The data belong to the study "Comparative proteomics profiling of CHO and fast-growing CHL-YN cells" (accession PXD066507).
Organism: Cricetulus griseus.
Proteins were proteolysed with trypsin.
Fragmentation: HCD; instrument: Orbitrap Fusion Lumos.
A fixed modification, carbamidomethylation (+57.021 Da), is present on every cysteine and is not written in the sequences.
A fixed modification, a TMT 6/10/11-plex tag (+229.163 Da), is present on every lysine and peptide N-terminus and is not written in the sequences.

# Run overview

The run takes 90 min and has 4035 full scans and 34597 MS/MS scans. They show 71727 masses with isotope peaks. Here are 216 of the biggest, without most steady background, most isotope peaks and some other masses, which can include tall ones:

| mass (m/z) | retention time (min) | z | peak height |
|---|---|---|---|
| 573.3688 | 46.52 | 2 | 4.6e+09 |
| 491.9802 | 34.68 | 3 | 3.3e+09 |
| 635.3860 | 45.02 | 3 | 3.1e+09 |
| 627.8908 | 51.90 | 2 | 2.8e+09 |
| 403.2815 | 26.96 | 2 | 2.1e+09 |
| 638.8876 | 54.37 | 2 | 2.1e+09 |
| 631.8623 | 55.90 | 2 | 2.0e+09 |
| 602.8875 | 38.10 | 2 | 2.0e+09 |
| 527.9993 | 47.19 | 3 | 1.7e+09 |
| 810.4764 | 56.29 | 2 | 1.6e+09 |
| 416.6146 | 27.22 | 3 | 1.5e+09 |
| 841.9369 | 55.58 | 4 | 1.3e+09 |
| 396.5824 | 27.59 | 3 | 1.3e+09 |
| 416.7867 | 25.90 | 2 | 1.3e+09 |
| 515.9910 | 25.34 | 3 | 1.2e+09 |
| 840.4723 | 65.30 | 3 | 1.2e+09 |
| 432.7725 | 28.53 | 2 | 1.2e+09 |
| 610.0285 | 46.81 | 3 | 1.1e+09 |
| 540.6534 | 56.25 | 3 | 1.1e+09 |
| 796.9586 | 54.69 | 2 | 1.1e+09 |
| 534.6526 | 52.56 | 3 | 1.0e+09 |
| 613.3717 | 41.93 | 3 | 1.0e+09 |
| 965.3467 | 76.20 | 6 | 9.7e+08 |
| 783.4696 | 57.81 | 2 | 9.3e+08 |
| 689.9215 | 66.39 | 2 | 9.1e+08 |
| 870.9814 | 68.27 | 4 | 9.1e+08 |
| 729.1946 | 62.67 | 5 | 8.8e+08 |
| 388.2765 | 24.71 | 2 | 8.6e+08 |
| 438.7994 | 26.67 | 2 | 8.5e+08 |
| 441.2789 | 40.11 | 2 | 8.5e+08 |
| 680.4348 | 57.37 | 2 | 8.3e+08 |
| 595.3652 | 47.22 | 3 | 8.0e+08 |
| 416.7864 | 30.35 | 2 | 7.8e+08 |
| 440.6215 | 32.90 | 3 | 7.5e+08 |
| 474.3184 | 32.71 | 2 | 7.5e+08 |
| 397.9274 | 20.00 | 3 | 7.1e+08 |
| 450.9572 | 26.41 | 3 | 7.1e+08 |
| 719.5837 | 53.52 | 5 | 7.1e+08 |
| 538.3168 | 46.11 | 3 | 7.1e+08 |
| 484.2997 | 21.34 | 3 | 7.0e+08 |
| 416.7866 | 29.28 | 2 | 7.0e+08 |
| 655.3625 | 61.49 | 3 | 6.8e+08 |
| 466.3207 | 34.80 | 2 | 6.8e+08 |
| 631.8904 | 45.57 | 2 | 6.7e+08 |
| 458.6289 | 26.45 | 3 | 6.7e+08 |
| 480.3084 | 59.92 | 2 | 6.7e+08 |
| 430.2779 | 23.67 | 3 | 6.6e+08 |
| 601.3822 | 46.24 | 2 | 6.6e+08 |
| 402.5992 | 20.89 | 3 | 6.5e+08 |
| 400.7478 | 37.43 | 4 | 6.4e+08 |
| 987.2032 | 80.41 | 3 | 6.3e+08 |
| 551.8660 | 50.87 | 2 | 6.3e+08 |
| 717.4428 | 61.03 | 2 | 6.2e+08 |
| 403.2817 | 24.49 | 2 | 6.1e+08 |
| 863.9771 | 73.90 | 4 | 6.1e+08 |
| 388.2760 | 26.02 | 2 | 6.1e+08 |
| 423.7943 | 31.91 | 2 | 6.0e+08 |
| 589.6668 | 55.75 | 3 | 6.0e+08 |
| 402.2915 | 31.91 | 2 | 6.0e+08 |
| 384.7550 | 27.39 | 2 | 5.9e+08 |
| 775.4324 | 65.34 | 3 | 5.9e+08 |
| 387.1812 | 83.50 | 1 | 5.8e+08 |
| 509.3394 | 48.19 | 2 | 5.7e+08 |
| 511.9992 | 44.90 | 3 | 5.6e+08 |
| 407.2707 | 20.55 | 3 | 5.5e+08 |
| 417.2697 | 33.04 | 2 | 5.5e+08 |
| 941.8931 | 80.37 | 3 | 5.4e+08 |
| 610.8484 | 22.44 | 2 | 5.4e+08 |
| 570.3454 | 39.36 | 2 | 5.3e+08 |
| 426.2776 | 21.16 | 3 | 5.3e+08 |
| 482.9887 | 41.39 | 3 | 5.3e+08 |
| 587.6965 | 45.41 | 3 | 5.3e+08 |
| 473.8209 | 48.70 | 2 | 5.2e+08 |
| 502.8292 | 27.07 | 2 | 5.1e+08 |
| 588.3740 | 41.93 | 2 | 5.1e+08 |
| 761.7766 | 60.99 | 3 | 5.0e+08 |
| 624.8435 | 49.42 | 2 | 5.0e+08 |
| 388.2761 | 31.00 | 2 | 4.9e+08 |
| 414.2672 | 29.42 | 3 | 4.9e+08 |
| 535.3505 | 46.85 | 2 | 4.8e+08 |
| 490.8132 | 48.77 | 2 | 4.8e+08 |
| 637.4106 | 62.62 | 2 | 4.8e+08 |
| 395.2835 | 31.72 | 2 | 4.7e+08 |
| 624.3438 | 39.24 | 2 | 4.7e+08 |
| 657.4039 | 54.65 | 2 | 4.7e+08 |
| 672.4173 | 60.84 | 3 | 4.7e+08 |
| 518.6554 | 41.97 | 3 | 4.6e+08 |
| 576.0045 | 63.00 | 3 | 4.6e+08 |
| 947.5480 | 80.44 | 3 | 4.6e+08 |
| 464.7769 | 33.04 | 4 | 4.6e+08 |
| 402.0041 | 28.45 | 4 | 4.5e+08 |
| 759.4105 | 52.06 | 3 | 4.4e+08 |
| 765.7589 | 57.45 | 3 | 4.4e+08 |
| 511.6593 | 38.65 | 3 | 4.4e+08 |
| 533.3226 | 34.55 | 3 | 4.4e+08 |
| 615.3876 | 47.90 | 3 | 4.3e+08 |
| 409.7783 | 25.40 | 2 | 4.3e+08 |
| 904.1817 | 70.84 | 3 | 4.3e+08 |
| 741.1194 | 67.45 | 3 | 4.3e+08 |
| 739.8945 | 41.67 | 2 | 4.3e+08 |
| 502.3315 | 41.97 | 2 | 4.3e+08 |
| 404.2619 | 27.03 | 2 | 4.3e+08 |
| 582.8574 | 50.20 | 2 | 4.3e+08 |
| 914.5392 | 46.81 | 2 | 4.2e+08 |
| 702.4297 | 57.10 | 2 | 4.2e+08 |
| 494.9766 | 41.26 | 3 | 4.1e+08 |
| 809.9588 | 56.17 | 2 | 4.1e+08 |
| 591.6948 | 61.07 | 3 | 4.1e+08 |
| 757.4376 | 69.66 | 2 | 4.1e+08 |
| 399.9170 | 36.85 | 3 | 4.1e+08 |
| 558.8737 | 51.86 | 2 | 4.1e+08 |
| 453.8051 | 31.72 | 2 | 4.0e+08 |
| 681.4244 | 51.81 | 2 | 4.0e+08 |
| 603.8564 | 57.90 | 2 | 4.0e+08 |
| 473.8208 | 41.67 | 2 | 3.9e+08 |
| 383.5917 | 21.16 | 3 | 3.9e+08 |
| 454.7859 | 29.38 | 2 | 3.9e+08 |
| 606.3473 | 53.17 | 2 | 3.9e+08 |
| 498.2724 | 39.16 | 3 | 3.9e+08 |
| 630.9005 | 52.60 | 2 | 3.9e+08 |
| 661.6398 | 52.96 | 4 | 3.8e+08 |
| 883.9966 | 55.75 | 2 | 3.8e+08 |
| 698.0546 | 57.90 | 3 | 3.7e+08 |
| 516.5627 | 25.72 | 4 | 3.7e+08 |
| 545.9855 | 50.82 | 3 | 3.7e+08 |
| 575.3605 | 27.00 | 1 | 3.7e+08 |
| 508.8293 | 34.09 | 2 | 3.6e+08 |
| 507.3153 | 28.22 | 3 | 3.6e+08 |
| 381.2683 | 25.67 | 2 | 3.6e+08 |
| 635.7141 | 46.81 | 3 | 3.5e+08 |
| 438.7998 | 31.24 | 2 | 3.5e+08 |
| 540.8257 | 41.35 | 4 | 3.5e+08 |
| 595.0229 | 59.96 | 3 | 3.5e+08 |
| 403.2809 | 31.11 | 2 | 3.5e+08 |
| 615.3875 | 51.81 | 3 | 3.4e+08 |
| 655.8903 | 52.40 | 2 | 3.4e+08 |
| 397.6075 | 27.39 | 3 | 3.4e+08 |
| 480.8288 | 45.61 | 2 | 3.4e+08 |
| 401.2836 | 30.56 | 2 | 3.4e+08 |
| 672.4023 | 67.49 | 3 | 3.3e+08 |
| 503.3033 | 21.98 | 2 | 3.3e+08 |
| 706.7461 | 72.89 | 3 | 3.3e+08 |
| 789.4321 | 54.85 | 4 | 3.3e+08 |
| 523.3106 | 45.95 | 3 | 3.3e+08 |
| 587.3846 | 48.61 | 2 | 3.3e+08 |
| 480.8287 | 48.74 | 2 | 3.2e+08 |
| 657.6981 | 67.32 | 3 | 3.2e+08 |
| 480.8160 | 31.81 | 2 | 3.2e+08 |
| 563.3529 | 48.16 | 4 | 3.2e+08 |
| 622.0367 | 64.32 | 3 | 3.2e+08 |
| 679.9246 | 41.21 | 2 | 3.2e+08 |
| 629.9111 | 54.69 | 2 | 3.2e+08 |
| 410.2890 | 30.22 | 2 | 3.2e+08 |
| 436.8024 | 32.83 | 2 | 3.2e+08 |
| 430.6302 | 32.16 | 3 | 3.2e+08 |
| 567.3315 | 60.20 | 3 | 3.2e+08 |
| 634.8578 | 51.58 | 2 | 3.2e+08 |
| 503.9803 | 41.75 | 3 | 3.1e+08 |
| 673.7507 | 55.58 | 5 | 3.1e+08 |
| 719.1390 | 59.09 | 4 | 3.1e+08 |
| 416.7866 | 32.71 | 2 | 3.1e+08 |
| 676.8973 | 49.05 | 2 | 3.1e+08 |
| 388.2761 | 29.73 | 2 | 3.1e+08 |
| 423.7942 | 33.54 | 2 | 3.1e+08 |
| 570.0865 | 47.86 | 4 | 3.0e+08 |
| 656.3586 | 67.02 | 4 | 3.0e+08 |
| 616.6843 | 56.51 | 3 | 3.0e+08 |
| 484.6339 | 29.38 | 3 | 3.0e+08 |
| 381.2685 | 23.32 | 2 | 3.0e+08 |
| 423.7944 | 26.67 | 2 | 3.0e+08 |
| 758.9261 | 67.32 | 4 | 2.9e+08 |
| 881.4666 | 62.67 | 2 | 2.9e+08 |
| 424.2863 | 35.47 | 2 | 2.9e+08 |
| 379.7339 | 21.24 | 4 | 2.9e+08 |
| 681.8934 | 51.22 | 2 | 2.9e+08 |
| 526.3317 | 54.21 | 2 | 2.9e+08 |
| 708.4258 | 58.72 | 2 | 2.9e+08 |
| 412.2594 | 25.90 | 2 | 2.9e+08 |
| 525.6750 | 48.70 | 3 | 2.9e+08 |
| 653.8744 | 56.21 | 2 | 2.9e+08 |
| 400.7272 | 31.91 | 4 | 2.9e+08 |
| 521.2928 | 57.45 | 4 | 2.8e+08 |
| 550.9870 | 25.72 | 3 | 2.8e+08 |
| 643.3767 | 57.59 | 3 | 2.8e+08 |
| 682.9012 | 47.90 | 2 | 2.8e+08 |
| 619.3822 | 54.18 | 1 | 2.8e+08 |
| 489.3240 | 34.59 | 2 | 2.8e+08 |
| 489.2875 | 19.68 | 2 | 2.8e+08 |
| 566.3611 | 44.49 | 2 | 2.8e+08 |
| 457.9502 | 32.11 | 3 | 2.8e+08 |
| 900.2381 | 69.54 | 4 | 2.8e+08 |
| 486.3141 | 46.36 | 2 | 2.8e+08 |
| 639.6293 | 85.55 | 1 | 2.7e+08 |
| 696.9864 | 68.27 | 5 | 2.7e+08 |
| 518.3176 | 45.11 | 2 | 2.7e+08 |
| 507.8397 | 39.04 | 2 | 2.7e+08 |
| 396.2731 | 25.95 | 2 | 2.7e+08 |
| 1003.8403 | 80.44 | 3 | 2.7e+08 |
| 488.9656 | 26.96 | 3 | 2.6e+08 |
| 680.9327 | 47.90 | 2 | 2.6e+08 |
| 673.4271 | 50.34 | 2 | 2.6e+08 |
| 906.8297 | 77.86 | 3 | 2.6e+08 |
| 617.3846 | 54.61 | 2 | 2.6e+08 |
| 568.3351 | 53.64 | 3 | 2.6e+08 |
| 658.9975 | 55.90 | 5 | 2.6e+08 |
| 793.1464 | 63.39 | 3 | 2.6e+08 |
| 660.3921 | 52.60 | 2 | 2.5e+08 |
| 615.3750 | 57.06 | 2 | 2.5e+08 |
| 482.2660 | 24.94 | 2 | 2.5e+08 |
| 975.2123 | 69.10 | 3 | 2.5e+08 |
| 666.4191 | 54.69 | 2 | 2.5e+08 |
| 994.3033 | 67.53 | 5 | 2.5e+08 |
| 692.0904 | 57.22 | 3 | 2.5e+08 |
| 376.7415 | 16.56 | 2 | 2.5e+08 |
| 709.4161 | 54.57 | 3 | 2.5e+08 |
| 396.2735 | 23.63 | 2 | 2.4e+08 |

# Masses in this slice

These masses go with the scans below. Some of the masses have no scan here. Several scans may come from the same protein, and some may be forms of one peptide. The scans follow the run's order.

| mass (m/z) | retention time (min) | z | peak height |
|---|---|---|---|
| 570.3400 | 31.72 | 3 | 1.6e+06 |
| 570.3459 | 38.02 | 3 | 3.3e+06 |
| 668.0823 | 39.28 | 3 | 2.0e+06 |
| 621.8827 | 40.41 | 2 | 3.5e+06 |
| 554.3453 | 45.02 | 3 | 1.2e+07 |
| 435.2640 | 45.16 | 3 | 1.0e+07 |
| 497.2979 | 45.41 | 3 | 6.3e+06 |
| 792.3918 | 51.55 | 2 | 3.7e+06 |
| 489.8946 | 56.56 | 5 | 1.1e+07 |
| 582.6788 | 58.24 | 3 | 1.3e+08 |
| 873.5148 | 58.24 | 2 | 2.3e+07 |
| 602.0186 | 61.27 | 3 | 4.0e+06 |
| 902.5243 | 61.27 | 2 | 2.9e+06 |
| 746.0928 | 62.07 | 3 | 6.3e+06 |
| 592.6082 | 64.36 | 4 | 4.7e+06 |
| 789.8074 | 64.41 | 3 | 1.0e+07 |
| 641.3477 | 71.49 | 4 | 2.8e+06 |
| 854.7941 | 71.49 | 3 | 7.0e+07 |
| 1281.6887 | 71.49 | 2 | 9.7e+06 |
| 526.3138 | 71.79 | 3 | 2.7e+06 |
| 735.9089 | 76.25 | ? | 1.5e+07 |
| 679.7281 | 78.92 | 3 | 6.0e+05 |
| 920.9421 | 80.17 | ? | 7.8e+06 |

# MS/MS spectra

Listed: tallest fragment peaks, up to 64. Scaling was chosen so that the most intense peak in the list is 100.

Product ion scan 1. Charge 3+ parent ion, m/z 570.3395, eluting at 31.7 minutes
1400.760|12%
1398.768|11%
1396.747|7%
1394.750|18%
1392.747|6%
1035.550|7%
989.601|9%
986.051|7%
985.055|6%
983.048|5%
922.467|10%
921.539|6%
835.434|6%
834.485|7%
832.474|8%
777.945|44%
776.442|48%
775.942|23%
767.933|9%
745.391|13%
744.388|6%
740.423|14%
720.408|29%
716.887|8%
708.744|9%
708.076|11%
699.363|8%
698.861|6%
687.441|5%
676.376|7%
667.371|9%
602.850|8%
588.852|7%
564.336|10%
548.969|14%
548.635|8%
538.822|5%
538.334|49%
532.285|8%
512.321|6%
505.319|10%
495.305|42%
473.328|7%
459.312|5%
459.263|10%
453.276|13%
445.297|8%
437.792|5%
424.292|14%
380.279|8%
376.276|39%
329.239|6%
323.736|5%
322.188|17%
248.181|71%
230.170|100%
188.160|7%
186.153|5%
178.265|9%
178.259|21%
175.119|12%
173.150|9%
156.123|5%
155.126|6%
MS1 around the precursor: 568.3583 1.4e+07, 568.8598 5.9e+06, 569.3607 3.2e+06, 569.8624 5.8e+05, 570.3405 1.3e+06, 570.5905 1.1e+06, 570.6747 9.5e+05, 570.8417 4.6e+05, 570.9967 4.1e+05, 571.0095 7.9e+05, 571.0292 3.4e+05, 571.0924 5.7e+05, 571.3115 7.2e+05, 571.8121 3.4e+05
Sequences that fit:
  SKLSDSQEK [0.99]
Peak identities: 230.170 (whole tag) | 376.276 (y1+) | 437.792 (b4++) | 495.305 (b5++) | 505.319 (y2+) | 538.822 (b6++) | 564.336 (p-H2O+++) | 602.850 (b7++) | 667.371 (b8++) | 720.408 (y4+) | 835.434 (y5+) | 922.467 (y6+) | 989.601 (b5+) | 1035.550 (y7+)

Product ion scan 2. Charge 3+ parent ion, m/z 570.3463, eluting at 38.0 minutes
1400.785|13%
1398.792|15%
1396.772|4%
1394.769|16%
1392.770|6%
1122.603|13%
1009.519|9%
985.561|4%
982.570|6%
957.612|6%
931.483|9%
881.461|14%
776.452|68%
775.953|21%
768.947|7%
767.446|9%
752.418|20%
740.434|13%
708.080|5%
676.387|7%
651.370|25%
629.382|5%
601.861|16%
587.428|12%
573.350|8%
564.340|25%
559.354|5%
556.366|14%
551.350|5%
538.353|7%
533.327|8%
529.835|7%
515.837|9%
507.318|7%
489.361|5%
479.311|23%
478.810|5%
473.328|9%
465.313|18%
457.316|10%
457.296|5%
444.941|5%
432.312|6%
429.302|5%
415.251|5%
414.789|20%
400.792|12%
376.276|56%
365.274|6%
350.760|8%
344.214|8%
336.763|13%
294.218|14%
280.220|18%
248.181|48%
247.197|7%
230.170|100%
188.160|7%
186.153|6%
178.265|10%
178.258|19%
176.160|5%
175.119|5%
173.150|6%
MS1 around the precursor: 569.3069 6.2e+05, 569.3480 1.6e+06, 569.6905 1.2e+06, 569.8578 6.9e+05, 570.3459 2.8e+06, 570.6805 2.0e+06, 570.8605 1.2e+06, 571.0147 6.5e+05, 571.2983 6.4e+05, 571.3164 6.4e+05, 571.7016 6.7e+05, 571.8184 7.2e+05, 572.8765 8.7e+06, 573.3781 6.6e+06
Sequences that fit:
  KLQETSGMK [0.99]
Peak identities: 230.170 (whole tag) | 294.218 (b1++) | 350.760 (b2++) | 376.276 (y1+) | 414.789 (b3++) | 479.311 (b4++) | 507.318 (y2+) | 529.835 (b5++) | 564.340 (y3+) | 573.350 (b6++) | 587.428 (b1+) | 601.861 (b7++) | 651.370 (y4+) | 752.418 (y5+) | 881.461 (y6+) | 957.612 (b4+) | 1009.519 (y7+) | 1122.603 (y8+)

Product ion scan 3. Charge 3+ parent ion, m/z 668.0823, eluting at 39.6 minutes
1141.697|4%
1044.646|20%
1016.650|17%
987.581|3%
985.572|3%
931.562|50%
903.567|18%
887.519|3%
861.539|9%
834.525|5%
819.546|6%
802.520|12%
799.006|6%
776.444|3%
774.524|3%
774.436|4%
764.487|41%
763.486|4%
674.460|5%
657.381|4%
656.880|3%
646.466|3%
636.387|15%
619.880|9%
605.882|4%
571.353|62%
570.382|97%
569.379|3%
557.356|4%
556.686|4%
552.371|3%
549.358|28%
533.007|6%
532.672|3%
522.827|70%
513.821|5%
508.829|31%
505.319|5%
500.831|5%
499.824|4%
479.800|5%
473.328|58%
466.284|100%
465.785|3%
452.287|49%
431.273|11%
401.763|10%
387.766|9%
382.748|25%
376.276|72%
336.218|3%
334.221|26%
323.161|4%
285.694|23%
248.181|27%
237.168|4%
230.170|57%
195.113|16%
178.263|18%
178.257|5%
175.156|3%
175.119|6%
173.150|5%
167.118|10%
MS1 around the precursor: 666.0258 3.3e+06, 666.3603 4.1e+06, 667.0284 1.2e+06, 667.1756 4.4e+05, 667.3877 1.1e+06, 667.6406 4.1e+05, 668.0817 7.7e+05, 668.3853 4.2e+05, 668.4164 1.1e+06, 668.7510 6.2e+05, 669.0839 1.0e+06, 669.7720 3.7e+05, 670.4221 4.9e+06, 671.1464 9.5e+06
Sequences that fit:
  SKQELPPPPPPK [0.99]
Peak identities: 167.118 (internal PP-CO) | 195.113 (internal PP) | 230.170 (whole tag) | 237.168 (y2++) | 285.694 (y3++) | 334.221 (y4++) | 376.276 (y1+) | 382.748 (y5++) | 401.763 (b3++) | 431.273 (y6++) | 466.284 (b4++) | 473.328 (y2+) | 479.800 (y7++) | 513.821 (b5-H2O++) | 522.827 (b5++) | 552.371 (y3-H2O+) | 570.382 (y3+) | 571.353 (b6++) | 619.880 (b7++) | 646.466 (a2+) | 674.460 (b2+) | 764.487 (y5+) | 774.524 (a3+) | 802.520 (b3+) | 861.539 (y6+) | 903.567 (a4+) | 931.562 (b4+) | 1016.650 (a5+) | 1044.646 (b5+) | 1141.697 (b6+)

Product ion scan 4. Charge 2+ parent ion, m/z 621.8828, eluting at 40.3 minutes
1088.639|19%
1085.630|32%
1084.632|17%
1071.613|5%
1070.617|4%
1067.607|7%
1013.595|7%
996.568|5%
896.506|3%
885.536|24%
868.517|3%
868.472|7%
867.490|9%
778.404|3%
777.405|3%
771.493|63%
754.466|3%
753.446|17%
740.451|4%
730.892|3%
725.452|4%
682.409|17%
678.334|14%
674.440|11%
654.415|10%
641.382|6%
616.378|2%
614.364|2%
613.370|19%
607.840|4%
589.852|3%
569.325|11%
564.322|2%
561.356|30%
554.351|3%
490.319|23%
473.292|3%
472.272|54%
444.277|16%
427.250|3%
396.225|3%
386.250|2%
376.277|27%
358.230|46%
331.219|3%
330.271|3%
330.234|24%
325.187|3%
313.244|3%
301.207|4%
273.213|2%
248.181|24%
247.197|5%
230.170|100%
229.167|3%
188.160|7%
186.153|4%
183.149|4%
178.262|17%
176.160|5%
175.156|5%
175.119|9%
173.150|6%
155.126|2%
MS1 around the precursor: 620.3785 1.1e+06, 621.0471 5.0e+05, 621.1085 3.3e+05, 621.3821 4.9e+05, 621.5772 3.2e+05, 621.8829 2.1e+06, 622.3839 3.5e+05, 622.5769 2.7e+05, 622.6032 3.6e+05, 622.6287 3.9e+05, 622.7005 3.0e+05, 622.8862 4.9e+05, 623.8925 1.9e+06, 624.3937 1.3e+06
Sequences that fit:
  QNPLANK [0.99]
Peak identities: 230.170 (whole tag) | 325.187 (internal NPL) | 330.234 (a1+) | 358.230 (b1+) | 376.277 (y1+) | 386.250 (y5++) | 396.225 (internal NPLA) | 444.277 (a2+) | 472.272 (b2+) | 473.292 (y2-NH3+) | 490.319 (y2+) | 561.356 (y3+) | 569.325 (b3+) | 613.370 (p-NH3++) | 654.415 (a4+) | 674.440 (y4+) | 682.409 (b4+) | 725.452 (a5+) | 753.446 (b5+) | 754.466 (y5-NH3+) | 771.493 (y5+) | 867.490 (b6+) | 868.517 (y6-NH3+) | 885.536 (y6+)

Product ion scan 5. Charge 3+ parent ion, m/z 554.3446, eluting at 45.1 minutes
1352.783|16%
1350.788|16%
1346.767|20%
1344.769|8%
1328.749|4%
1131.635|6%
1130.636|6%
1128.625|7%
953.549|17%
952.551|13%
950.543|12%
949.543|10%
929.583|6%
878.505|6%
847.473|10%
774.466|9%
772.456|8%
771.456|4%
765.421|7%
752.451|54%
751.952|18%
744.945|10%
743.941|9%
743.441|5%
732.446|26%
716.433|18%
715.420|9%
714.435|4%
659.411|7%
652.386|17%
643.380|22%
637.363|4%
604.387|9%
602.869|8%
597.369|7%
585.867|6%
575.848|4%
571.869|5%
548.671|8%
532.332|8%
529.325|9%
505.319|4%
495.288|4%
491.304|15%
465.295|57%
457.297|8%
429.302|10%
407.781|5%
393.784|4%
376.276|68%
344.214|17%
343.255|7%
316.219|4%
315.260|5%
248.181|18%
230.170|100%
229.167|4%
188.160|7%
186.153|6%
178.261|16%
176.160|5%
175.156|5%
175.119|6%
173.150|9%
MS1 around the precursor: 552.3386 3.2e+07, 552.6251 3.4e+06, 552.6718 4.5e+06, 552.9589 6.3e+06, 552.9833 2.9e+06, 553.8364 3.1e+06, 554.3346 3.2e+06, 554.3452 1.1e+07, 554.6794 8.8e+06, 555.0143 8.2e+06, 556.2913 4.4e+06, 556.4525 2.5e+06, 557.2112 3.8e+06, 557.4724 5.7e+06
Sequences that fit:
  NIKDQLDK [0.99]
Peak identities: 230.170 (whole tag) | 316.219 (a1+) | 344.214 (b1+) | 376.276 (y1+) | 407.781 (b3++) | 429.302 (a2+) | 457.297 (b2+) | 465.295 (b4++) | 491.304 (y2+) | 529.325 (b5++) | 548.671 (p-NH3+++) | 585.867 (b6++) | 602.869 (y6++) | 604.387 (y3+) | 643.380 (b7++) | 659.411 (y7++) | 714.435 (y4-H2O+) | 715.420 (y4-NH3+) | 732.446 (y4+) | 847.473 (y5+) | 929.583 (b4+)

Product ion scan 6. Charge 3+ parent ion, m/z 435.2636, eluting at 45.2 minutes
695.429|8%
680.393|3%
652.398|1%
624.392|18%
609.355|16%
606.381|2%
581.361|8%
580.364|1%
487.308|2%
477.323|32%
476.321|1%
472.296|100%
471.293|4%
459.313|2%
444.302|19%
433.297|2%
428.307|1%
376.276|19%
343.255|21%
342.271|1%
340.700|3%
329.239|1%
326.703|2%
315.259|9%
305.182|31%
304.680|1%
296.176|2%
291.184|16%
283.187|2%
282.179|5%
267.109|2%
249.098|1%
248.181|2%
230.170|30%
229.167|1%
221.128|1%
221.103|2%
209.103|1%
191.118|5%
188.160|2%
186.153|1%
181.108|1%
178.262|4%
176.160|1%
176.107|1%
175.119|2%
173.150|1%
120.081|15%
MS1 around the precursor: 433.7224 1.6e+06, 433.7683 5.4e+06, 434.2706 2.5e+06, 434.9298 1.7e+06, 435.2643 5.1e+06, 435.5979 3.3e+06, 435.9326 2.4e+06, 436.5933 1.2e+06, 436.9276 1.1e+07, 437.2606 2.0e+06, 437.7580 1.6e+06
Sequences that fit:
  LEHAFTK [0.99]
Peak identities: 120.081 (immonium F) | 181.108 (internal HA-CO) | 209.103 (internal HA) | 230.170 (whole tag) | 249.098 (internal EH-H2O) | 267.109 (internal EH) | 296.176 (b3-H2O++) | 305.182 (b3++) | 315.259 (a1+) | 340.700 (b4++) | 343.255 (b1+) | 376.276 (y1+) | 444.302 (a2+) | 459.313 (y2-H2O+) | 472.296 (b2+) | 477.323 (y2+) | 581.361 (a3+) | 606.381 (y3-H2O+) | 609.355 (b3+) | 624.392 (y3+) | 652.398 (a4+) | 680.393 (b4+) | 695.429 (y4+)

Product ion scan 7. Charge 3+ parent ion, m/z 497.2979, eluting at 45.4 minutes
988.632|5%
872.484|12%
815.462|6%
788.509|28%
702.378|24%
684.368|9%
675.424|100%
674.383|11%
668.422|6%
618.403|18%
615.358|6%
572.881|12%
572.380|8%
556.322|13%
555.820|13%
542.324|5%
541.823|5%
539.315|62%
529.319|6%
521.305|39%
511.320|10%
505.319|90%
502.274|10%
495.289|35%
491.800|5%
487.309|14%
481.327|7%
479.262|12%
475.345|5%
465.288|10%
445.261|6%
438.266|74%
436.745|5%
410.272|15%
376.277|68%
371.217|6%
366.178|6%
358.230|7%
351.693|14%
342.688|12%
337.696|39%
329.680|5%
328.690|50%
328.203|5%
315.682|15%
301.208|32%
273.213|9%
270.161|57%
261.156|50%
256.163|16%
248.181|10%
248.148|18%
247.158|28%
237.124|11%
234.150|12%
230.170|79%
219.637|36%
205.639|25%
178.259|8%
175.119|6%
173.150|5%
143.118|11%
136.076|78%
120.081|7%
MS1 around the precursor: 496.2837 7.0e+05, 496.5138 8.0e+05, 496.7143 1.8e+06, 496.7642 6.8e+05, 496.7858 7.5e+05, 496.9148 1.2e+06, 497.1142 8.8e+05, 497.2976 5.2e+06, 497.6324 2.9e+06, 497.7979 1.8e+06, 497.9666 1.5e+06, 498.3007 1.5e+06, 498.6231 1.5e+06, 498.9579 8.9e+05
Sequences that fit:
  AHTYLGIEK [0.99]
Peak identities: 136.076 (immonium Y) | 219.637 (b2++) | 230.170 (whole tag) | 261.156 (b3-H2O++) | 270.161 (b3++) | 273.213 (a1+) | 301.208 (b1+) | 342.688 (b4-H2O++) | 351.693 (b4++) | 376.277 (y1+) | 410.272 (a2+) | 436.745 (b6++) | 438.266 (b2+) | 487.309 (y2-H2O+) | 505.319 (y2+) | 511.320 (a3+) | 521.305 (b3-H2O+) | 539.315 (b3+) | 618.403 (y3+) | 674.383 (a4+) | 675.424 (y4+) | 684.368 (b4-H2O+) | 702.378 (b4+) | 788.509 (y5+) | 815.462 (b5+) | 872.484 (b6+)

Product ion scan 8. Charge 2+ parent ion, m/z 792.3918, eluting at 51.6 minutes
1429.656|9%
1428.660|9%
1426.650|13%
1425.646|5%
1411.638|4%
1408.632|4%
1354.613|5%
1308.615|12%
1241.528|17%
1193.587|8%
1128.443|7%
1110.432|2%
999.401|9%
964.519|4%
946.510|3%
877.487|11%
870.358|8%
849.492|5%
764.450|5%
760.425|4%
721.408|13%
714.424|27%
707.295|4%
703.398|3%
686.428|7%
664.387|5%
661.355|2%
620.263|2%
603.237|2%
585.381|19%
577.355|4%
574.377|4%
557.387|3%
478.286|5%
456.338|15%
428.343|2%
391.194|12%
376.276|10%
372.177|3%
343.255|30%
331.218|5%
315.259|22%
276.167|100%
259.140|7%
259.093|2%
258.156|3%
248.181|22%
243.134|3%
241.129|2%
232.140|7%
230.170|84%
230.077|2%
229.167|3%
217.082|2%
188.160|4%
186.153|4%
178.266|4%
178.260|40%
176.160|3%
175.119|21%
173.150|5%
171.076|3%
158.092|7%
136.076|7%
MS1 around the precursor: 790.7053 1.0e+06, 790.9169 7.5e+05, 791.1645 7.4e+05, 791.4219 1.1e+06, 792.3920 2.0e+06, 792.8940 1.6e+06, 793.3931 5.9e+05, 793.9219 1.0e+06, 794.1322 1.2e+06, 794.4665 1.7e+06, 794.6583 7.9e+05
Sequences that fit:
  ILEEYSNDDTR [0.99]
Peak identities: 136.076 (immonium Y) | 158.092 (y1-NH3+) | 175.119 (y1+) | 217.082 (internal DT) | 230.077 (internal ND) | 230.170 (whole tag) | 243.134 (internal LE) | 258.156 (y2-H2O+) | 259.093 (internal EE) | 259.140 (y2-NH3+) | 276.167 (y2+) | 315.259 (a1+) | 343.255 (b1+) | 372.177 (internal LEE) | 391.194 (y3+) | 428.343 (a2+) | 456.338 (b2+) | 557.387 (a3+) | 585.381 (b3+) | 603.237 (y5-NH3+) | 620.263 (y5+) | 686.428 (a4+) | 707.295 (y6+) | 714.424 (b4+) | 849.492 (a5+) | 870.358 (y7+) | 877.487 (b5+) | 946.510 (b6-H2O+) | 964.519 (b6+) | 999.401 (y8+) | 1110.432 (y9-H2O+) | 1128.443 (y9+) | 1193.587 (b8+) | 1241.528 (y10+) | 1308.615 (b9+)

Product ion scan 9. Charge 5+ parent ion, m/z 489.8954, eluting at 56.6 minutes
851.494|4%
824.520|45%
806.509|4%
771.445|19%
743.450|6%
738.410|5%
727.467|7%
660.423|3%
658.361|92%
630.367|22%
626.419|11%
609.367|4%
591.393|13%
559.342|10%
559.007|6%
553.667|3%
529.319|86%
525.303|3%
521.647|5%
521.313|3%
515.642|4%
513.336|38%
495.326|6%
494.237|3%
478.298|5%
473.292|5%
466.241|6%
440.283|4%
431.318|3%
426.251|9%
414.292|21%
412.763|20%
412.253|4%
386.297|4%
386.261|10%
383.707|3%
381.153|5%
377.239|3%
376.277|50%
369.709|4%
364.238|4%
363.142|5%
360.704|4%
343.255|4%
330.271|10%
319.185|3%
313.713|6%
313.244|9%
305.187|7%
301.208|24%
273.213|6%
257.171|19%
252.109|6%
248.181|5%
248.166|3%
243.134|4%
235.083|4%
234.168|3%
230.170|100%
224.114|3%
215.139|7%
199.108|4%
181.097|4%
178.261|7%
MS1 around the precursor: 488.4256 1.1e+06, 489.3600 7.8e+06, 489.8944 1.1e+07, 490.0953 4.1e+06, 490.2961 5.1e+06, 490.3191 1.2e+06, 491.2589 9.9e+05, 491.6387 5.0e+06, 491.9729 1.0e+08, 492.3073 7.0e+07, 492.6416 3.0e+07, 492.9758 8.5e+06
Sequences that fit:
  ALDEILENHKPTLHK [0.99]
Peak identities: 181.097 (internal PT-H2O) | 199.108 (internal PT) | 215.139 (internal TL) | 224.114 (internal NH-CO) | 230.170 (whole tag) | 243.134 (internal EI) | 252.109 (internal NH) | 257.171 (y2++) | 273.213 (a1+) | 301.208 (b1+) | 313.713 (y3++) | 363.142 (internal ENH-H2O) | 364.238 (y4++) | 376.277 (y1+) | 381.153 (internal ENH) | 386.297 (a2+) | 412.763 (y5++) | 414.292 (b2+) | 440.283 (y7+++) | 478.298 (y8+++) | 494.237 (internal LENH) | 495.326 (y2-H2O+) | 513.336 (y2+) | 521.313 (y9+++) | 521.647 (y9+++ iso1) | 529.319 (b3+) | 559.007 (y10+++) | 559.342 (y10+++ iso1) | 591.393 (y6++) | 609.367 (internal NHK) | 626.419 (y3+) | 630.367 (a4+) | 658.361 (b4+) | 727.467 (y4+) | 738.410 (internal ENHK) | 743.450 (a5+) | 771.445 (b5+) | 806.509 (y5-H2O+) | 824.520 (y5+)

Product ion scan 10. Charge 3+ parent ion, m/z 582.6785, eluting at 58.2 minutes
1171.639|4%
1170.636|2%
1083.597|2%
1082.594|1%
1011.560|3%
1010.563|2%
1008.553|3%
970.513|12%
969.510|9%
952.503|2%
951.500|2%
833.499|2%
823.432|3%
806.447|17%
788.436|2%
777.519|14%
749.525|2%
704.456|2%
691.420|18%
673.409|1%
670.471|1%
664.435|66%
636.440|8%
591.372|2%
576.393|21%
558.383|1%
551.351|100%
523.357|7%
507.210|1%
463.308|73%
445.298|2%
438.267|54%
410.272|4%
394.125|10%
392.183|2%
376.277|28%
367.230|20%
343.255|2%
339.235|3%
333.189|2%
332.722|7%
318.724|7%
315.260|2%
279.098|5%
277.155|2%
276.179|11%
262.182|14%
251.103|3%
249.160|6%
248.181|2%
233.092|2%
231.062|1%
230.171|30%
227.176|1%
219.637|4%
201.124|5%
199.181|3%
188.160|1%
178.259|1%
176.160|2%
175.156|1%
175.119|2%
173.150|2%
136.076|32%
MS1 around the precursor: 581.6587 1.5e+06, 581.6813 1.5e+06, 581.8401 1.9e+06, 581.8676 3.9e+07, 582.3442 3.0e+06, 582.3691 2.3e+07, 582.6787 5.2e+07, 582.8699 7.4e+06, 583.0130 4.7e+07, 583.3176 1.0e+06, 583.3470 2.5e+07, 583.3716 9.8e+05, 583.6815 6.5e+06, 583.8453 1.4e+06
Sequences that fit:
  HALIIYDDLSK [0.99]
Peak identities: 136.076 (immonium Y) | 199.181 (internal LI-CO) | 201.124 (internal LS) | 219.637 (b2++) | 227.176 (internal LI) | 230.171 (whole tag) | 231.062 (internal DD) | 249.160 (internal IY-CO) | 251.103 (internal YD-CO) | 276.179 (b3++) | 277.155 (internal IY) | 279.098 (internal YD) | 332.722 (b4++) | 339.235 (a1+) | 367.230 (b1+) | 376.277 (y1+) | 392.183 (internal IYD) | 394.125 (internal YDD) | 410.272 (a2+) | 438.267 (b2+) | 445.298 (y2-H2O+) | 463.308 (y2+) | 507.210 (internal IYDD) | 523.357 (a3+) | 551.351 (b3+) | 558.383 (y3-H2O+) | 576.393 (y3+) | 636.440 (a4+) | 664.435 (b4+) | 673.409 (y4-H2O+) | 691.420 (y4+) | 749.525 (a5+) | 777.519 (b5+) | 788.436 (y5-H2O+) | 806.447 (y5+) | 951.500 (y6-H2O+) | 969.510 (y6+) | 1082.594 (y7+) | 1170.636 (b8+)

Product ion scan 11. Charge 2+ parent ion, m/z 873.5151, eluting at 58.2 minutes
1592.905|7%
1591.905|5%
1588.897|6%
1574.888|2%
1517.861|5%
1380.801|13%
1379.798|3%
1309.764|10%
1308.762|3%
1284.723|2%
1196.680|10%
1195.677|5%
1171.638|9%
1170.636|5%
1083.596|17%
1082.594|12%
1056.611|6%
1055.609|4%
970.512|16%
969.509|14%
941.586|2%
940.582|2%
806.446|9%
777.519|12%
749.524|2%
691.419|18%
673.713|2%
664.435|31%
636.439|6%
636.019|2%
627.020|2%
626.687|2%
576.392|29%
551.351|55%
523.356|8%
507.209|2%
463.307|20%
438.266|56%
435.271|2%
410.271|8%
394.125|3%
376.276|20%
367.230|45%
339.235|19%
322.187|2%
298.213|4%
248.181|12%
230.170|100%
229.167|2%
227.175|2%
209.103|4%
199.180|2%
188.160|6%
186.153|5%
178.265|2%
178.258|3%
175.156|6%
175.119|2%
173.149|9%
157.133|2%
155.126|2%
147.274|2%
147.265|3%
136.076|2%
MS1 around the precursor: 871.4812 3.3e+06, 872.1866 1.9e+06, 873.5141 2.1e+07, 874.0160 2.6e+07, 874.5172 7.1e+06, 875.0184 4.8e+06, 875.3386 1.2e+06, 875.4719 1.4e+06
Same neutral mass as scan 10, at another charge and at about the same time. Recurring here: that scan's b8+, y1+, y2+, y3+, y4+, y5+, y6+ and y7+.
Sequences that fit:
  HALIIYDDLSK [0.99]
Peak identities: 136.076 (immonium Y) | 199.180 (internal LI-CO) | 227.175 (internal LI) | 230.170 (whole tag) | 298.213 (internal ALI) | 339.235 (a1+) | 367.230 (b1+) | 376.276 (y1+) | 394.125 (internal YDD) | 410.271 (a2+) | 438.266 (b2+) | 463.307 (y2+) | 507.209 (internal IYDD) | 523.356 (a3+) | 551.351 (b3+) | 576.392 (y3+) | 636.439 (a4+) | 664.435 (b4+) | 691.419 (y4+) | 749.524 (a5+) | 777.519 (b5+) | 806.446 (y5+) | 940.582 (b6+) | 941.586 (b6+ iso1) | 969.509 (y6+) | 970.512 (y6+ iso1) | 1055.609 (b7+) | 1082.594 (y7+) | 1170.636 (b8+) | 1195.677 (y8+) | 1308.762 (y9+) | 1379.798 (y10+)

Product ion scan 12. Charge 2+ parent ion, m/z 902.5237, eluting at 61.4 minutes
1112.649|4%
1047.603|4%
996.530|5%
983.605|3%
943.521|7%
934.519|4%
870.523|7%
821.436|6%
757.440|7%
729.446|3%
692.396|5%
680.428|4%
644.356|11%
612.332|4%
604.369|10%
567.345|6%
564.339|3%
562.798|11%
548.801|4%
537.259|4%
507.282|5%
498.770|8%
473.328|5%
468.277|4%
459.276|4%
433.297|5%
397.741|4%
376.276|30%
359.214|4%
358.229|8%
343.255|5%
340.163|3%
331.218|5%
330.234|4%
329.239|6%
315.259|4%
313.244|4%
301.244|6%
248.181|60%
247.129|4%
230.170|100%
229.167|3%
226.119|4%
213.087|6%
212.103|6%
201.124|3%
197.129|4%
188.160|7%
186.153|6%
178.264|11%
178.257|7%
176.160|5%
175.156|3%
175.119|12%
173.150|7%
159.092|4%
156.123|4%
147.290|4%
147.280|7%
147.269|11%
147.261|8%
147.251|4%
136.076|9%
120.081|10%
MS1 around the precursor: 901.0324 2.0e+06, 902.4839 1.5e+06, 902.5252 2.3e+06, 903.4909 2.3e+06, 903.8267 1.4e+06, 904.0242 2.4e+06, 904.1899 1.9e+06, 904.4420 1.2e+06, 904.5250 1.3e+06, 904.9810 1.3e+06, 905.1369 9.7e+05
Sequences that fit:
  QTGQILLEQMGK [0.99]
Peak identities: 230.170 (whole tag) | 330.234 (a1+) | 358.229 (b1+) | 376.276 (y1+) | 433.297 (y2+) | 459.276 (b2+) | 564.339 (y3+) | 644.356 (b4+) | 692.396 (y4+) | 729.446 (a5+) | 757.440 (b5+) | 821.436 (y5+) | 870.523 (b6+) | 934.519 (y6+) | 983.605 (b7+) | 1047.603 (y7+) | 1112.649 (b8+)

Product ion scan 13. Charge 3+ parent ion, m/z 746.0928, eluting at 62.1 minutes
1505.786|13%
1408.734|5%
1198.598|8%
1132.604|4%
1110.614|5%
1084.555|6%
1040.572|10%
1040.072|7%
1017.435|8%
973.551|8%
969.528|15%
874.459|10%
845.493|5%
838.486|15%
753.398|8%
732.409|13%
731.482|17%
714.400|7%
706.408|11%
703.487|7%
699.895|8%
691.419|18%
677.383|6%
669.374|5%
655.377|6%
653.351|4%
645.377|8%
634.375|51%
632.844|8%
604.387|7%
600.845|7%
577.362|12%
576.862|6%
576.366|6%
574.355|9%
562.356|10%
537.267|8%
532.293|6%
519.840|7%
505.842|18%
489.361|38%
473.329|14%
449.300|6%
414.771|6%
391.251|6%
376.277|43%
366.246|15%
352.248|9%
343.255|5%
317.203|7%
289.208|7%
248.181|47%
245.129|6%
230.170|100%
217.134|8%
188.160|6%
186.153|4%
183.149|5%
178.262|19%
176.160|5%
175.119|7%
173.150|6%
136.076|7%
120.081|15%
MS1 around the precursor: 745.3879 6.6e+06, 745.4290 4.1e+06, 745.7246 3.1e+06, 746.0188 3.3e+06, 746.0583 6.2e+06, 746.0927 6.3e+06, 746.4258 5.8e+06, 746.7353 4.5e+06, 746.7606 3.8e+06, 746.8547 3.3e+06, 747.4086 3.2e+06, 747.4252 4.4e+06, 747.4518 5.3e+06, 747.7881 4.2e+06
Sequences that fit:
  SGKPPINDMFSDLK [0.99]
Peak identities: 120.081 (immonium F) | 230.170 (whole tag) | 289.208 (a1+) | 317.203 (b1+) | 366.246 (b3++) | 376.277 (y1+) | 414.771 (b4++) | 489.361 (y2+) | 519.840 (b6++) | 537.267 (internal PPIND) | 576.862 (b7++) | 604.387 (y3+) | 634.375 (b8++) | 691.419 (y4+) | 699.895 (b9++) | 703.487 (a3+) | 731.482 (b3+) | 753.398 (y11++) | 838.486 (y5+) | 874.459 (b12++) | 969.528 (y6+) | 1084.555 (y7+) | 1198.598 (y8+) | 1408.734 (y10+) | 1505.786 (y11+)

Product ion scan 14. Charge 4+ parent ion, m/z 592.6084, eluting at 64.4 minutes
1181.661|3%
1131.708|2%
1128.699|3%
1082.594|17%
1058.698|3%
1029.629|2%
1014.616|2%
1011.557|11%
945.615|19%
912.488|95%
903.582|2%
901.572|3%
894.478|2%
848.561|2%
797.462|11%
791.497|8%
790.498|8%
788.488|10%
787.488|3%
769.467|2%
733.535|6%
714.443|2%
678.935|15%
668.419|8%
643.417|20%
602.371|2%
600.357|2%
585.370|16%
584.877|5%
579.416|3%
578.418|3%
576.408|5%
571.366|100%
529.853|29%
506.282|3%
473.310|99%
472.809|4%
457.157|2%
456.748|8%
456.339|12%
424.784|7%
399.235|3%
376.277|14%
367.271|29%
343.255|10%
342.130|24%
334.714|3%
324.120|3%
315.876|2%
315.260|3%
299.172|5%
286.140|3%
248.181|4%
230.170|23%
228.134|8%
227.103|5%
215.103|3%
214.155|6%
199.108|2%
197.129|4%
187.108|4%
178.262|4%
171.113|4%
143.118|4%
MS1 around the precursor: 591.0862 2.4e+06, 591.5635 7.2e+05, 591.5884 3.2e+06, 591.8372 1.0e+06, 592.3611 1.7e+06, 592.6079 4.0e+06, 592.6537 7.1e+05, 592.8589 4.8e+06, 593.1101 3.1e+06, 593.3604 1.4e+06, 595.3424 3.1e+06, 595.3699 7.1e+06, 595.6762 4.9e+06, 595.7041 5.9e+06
Sequences that fit:
  LLDPEDVAVQLPDKK [0.99]
Peak identities: 143.118 (internal VA-CO) | 171.113 (internal VA) | 187.108 (internal DV-CO) | 199.108 (internal PE-CO) | 215.103 (internal DV) | 227.103 (internal PE) | 228.134 (internal VQ) | 230.170 (whole tag) | 286.140 (internal DVA) | 299.172 (internal AVQ) | 315.260 (a1+) | 315.876 (y4+++) | 324.120 (internal DPE-H2O) | 342.130 (internal DPE) | 343.255 (b1+) | 367.271 (y2++) | 376.277 (y1+) | 424.784 (y3++) | 456.339 (b2+) | 457.157 (internal DPED) | 473.310 (y4++) | 529.853 (y5++) | 571.366 (b3+) | 584.877 (y6-H2O++) | 585.370 (y6-NH3++) | 643.417 (y7++) | 668.419 (b4+) | 678.935 (y8++) | 733.535 (y2+) | 769.467 (a5+) | 797.462 (b5+) | 848.561 (y3+) | 894.478 (b6-H2O+) | 912.488 (b6+) | 945.615 (y4+) | 1011.557 (b7+) | 1058.698 (y5+) | 1082.594 (b8+) | 1181.661 (b9+)

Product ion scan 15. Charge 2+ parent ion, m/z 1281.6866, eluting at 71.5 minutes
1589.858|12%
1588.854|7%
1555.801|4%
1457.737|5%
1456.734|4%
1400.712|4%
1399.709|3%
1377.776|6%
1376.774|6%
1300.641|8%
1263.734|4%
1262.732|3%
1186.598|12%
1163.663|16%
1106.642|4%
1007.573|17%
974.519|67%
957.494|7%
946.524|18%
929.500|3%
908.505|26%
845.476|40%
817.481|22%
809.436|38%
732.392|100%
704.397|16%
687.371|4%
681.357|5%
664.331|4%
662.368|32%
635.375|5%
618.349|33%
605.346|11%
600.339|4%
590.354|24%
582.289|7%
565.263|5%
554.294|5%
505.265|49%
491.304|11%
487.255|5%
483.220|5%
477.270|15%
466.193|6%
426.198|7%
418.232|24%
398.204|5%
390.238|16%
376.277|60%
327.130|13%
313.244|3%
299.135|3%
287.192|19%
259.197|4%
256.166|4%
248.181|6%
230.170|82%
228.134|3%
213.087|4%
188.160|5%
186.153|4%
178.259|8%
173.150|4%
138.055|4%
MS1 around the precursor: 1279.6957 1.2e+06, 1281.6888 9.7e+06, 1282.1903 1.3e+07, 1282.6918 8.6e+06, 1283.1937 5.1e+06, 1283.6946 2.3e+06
Sequences that fit:
  GMSLNLEPDNVGVVVFGNDK [0.99]
Peak identities: 213.087 (internal PD) | 228.134 (internal LN) | 230.170 (whole tag) | 256.166 (internal VGV) | 259.197 (a1+) | 287.192 (b1+) | 327.130 (internal PDN) | 376.277 (y1+) | 390.238 (a2+) | 418.232 (b2+) | 426.198 (internal PDNV) | 477.270 (a3+) | 483.220 (internal PDNVG) | 487.255 (b3-H2O+) | 491.304 (y2+) | 505.265 (b3+) | 582.289 (internal PDNVGV) | 590.354 (a4+) | 600.339 (b4-H2O+) | 605.346 (y3+) | 618.349 (b4+) | 662.368 (y4+) | 704.397 (a5+) | 732.392 (b5+) | 809.436 (y5+) | 817.481 (a6+) | 845.476 (b6+) | 908.505 (y6+) | 946.524 (a7+) | 957.494 (b7-NH3+) | 974.519 (b7+) | 1007.573 (y7+) | 1106.642 (y8+) | 1163.663 (y9+) | 1186.598 (b9+) | 1262.732 (y10+) | 1263.734 (y10+ iso1) | 1300.641 (b10+) | 1376.774 (y11+) | 1377.776 (y11+ iso1) | 1399.709 (b11+) | 1400.712 (b11+ iso1) | 1456.734 (b12+) | 1457.737 (b12+ iso1) | 1555.801 (b13+) | 1588.854 (y13+) | 1589.858 (y13+ iso1)

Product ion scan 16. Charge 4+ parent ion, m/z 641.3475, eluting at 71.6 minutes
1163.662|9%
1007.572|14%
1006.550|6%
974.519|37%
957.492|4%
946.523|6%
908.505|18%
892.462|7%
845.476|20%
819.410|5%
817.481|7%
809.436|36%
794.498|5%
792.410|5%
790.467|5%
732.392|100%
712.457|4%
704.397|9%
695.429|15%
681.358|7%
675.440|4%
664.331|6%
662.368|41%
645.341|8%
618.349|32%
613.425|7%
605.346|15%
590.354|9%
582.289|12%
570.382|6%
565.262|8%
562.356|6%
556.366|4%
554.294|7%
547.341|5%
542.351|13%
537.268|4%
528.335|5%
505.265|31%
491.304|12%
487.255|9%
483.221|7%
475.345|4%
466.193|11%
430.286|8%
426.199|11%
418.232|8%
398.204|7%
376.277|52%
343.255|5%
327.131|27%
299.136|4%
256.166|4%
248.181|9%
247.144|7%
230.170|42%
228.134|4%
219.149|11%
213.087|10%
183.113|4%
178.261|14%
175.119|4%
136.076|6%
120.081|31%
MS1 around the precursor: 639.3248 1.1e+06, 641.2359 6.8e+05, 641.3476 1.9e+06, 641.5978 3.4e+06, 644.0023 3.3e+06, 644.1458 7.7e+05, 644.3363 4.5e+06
The same neutral mass as scan 15, at another charge and at about the same time. Recurring here: that scan's y1+, y2+, y3+, y4+, y5+, y6+, y7+ and y9+.
Sequences that fit:
  GMSLNLEPDNVGVVVFGNDK [0.99]
Peak identities: 120.081 (immonium F) | 213.087 (internal PD) | 219.149 (internal VF-CO) | 228.134 (internal LN) | 230.170 (whole tag) | 247.144 (internal VF) | 256.166 (internal VGV) | 327.131 (internal PDN) | 376.277 (y1+) | 418.232 (b2+) | 426.199 (internal PDNV) | 483.221 (internal PDNVG) | 487.255 (b3-H2O+) | 491.304 (y2+) | 505.265 (b3+) | 582.289 (internal PDNVGV) | 590.354 (a4+) | 605.346 (y3+) | 618.349 (b4+) | 645.341 (y4-NH3+) | 662.368 (y4+) | 704.397 (a5+) | 732.392 (b5+) | 792.410 (y5-NH3+) | 809.436 (y5+) | 817.481 (a6+) | 845.476 (b6+) | 908.505 (y6+) | 946.523 (a7+) | 957.492 (b7-NH3+) | 974.519 (b7+) | 1007.572 (y7+) | 1163.662 (y9+)

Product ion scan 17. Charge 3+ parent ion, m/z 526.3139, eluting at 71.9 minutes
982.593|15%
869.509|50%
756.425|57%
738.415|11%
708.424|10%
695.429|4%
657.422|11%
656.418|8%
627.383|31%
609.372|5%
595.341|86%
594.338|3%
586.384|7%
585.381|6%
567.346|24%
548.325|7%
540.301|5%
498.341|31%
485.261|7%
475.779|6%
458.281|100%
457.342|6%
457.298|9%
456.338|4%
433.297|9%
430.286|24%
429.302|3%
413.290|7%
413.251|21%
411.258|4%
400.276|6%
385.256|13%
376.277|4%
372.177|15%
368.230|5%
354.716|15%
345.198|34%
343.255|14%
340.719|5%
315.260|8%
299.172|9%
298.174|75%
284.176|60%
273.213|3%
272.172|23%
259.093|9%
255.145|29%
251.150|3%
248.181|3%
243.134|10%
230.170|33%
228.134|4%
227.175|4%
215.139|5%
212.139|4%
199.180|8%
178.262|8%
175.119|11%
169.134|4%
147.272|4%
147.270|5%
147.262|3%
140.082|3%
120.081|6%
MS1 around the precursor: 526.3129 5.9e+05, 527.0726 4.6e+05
Sequences that fit:
  DLHLLEEIIPR [0.99]
Peak identities: 175.119 (y1+) | 199.180 (internal LL-CO) | 215.139 (internal LE-CO) | 227.175 (internal LL) | 230.170 (whole tag) | 243.134 (internal LE) | 251.150 (internal LH) | 255.145 (y2-NH3+) | 259.093 (internal EE) | 272.172 (y2+) | 298.174 (b3++) | 345.198 (b1+) | 354.716 (b4++) | 368.230 (y3-NH3+) | 372.177 (internal LEE) | 385.256 (y3+) | 411.258 (b5++) | 430.286 (a2+) | 458.281 (b2+) | 475.779 (b6++) | 485.261 (internal LLEE) | 498.341 (y4+) | 540.301 (b7++) | 567.346 (a3+) | 595.341 (b3+) | 609.372 (y5-H2O+) | 627.383 (y5+) | 708.424 (b4+) | 738.415 (y6-H2O+) | 756.425 (y6+) | 869.509 (y7+) | 982.593 (y8+)

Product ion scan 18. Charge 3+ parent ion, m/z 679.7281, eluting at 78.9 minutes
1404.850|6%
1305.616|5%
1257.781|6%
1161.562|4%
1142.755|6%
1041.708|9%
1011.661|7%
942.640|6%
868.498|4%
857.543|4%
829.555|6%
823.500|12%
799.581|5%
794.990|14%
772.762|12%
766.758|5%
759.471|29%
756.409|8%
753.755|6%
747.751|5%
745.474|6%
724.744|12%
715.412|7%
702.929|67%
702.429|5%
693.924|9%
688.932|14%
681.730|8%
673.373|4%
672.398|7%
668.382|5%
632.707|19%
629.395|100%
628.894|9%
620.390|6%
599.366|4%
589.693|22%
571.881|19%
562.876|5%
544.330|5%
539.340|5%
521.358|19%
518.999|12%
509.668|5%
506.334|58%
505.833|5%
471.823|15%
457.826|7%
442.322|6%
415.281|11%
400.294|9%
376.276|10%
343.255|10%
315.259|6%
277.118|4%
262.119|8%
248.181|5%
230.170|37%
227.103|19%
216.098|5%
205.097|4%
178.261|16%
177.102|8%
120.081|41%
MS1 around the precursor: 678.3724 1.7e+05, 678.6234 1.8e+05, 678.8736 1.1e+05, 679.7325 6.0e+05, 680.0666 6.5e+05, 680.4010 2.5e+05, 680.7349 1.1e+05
Sequences that fit:
  LKEIVTN[+0.9840]FLAGFEP [0.99]
Peak identities: 120.081 (immonium F) | 177.102 (internal GF-CO) | 205.097 (internal GF) | 227.103 (y2-H2O+) | 230.170 (whole tag) | 277.118 (internal FE) | 315.259 (a1+) | 343.255 (b1+) | 415.281 (b3++) | 471.823 (b4++) | 521.358 (b5++) | 562.876 (b6-H2O++) | 571.881 (b6++) | 620.390 (b7-H2O++) | 629.395 (b7++) | 693.924 (b8-H2O++) | 702.929 (b8++) | 759.471 (b9++) | 794.990 (b10++) | 823.500 (b11++) | 829.555 (b3+) | 942.640 (b4+) | 1041.708 (b5+) | 1142.755 (b6+) | 1257.781 (b7+) | 1404.850 (b8+)

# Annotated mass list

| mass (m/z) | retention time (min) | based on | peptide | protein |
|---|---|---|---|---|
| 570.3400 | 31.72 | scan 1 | SKLSDSQEK | Utrn |
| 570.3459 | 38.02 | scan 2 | KLQETSGMK | Utrn |
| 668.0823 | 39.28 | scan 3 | SKQELPPPPPPK | Utrn |
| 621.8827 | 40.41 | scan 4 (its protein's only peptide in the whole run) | QNPLANK | Dehydrogenase/reductase SDR family member 4 (A0A8C2MM31) (rests on one peptide) |
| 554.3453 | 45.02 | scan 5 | NIKDQLDK | Utrn |
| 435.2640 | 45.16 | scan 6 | LEHAFTK | Utrn |
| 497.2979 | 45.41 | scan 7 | AHTYLGIEK | Utrn |
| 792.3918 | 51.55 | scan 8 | ILEEYSNDDTR | Utrn |
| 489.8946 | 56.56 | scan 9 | ALDEILENHKPTLHK | Utrn |
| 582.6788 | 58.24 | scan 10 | HALIIYDDLSK | Atp5f1a |
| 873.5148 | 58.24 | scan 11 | HALIIYDDLSK | Atp5f1a |
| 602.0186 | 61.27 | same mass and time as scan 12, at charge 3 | QTGQILLEQMGK | Utrn |
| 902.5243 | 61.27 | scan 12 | QTGQILLEQMGK | Utrn |
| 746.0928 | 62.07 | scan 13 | SGKPPINDMFSDLK | Utrn |
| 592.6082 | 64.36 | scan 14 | LLDPEDVAVQLPDKK | Utrn |
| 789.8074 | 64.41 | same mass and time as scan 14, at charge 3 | LLDPEDVAVQLPDKK | Utrn |
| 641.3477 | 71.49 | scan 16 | GMSLNLEPDNVGVVVFGNDK | Atp5f1a |
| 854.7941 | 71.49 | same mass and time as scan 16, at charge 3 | GMSLNLEPDNVGVVVFGNDK | Atp5f1a |
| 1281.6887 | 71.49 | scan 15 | GMSLNLEPDNVGVVVFGNDK | Atp5f1a |
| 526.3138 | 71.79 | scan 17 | DLHLLEEIIPR | Utrn |
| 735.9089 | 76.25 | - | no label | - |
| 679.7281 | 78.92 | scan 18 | LKEIVTN[+0.9840]FLAGFEP | Atp5f1a |
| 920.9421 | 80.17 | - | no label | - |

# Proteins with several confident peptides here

- Scans 1, 2, 3, 5, 6, 7, 8, 9, 12, 13, 14 and 17: 12 peptides of Utrophin (Utrn, A0A8C2MXZ2). These scans cover residues 48-61, 211-241, 667-678, 720-728, 750-761, 952-966, 1007-1017, 1118-1126, 1913-1920 and 2399-2409 of its 3430 residues.
- Scans 10, 11, 15, 16 and 18: 3 peptides of ATP synthase subunit alpha (Atp5f1a, A0A061ICE4). These scans cover residues 104-123, 306-316 and 540-553 of its 553 residues.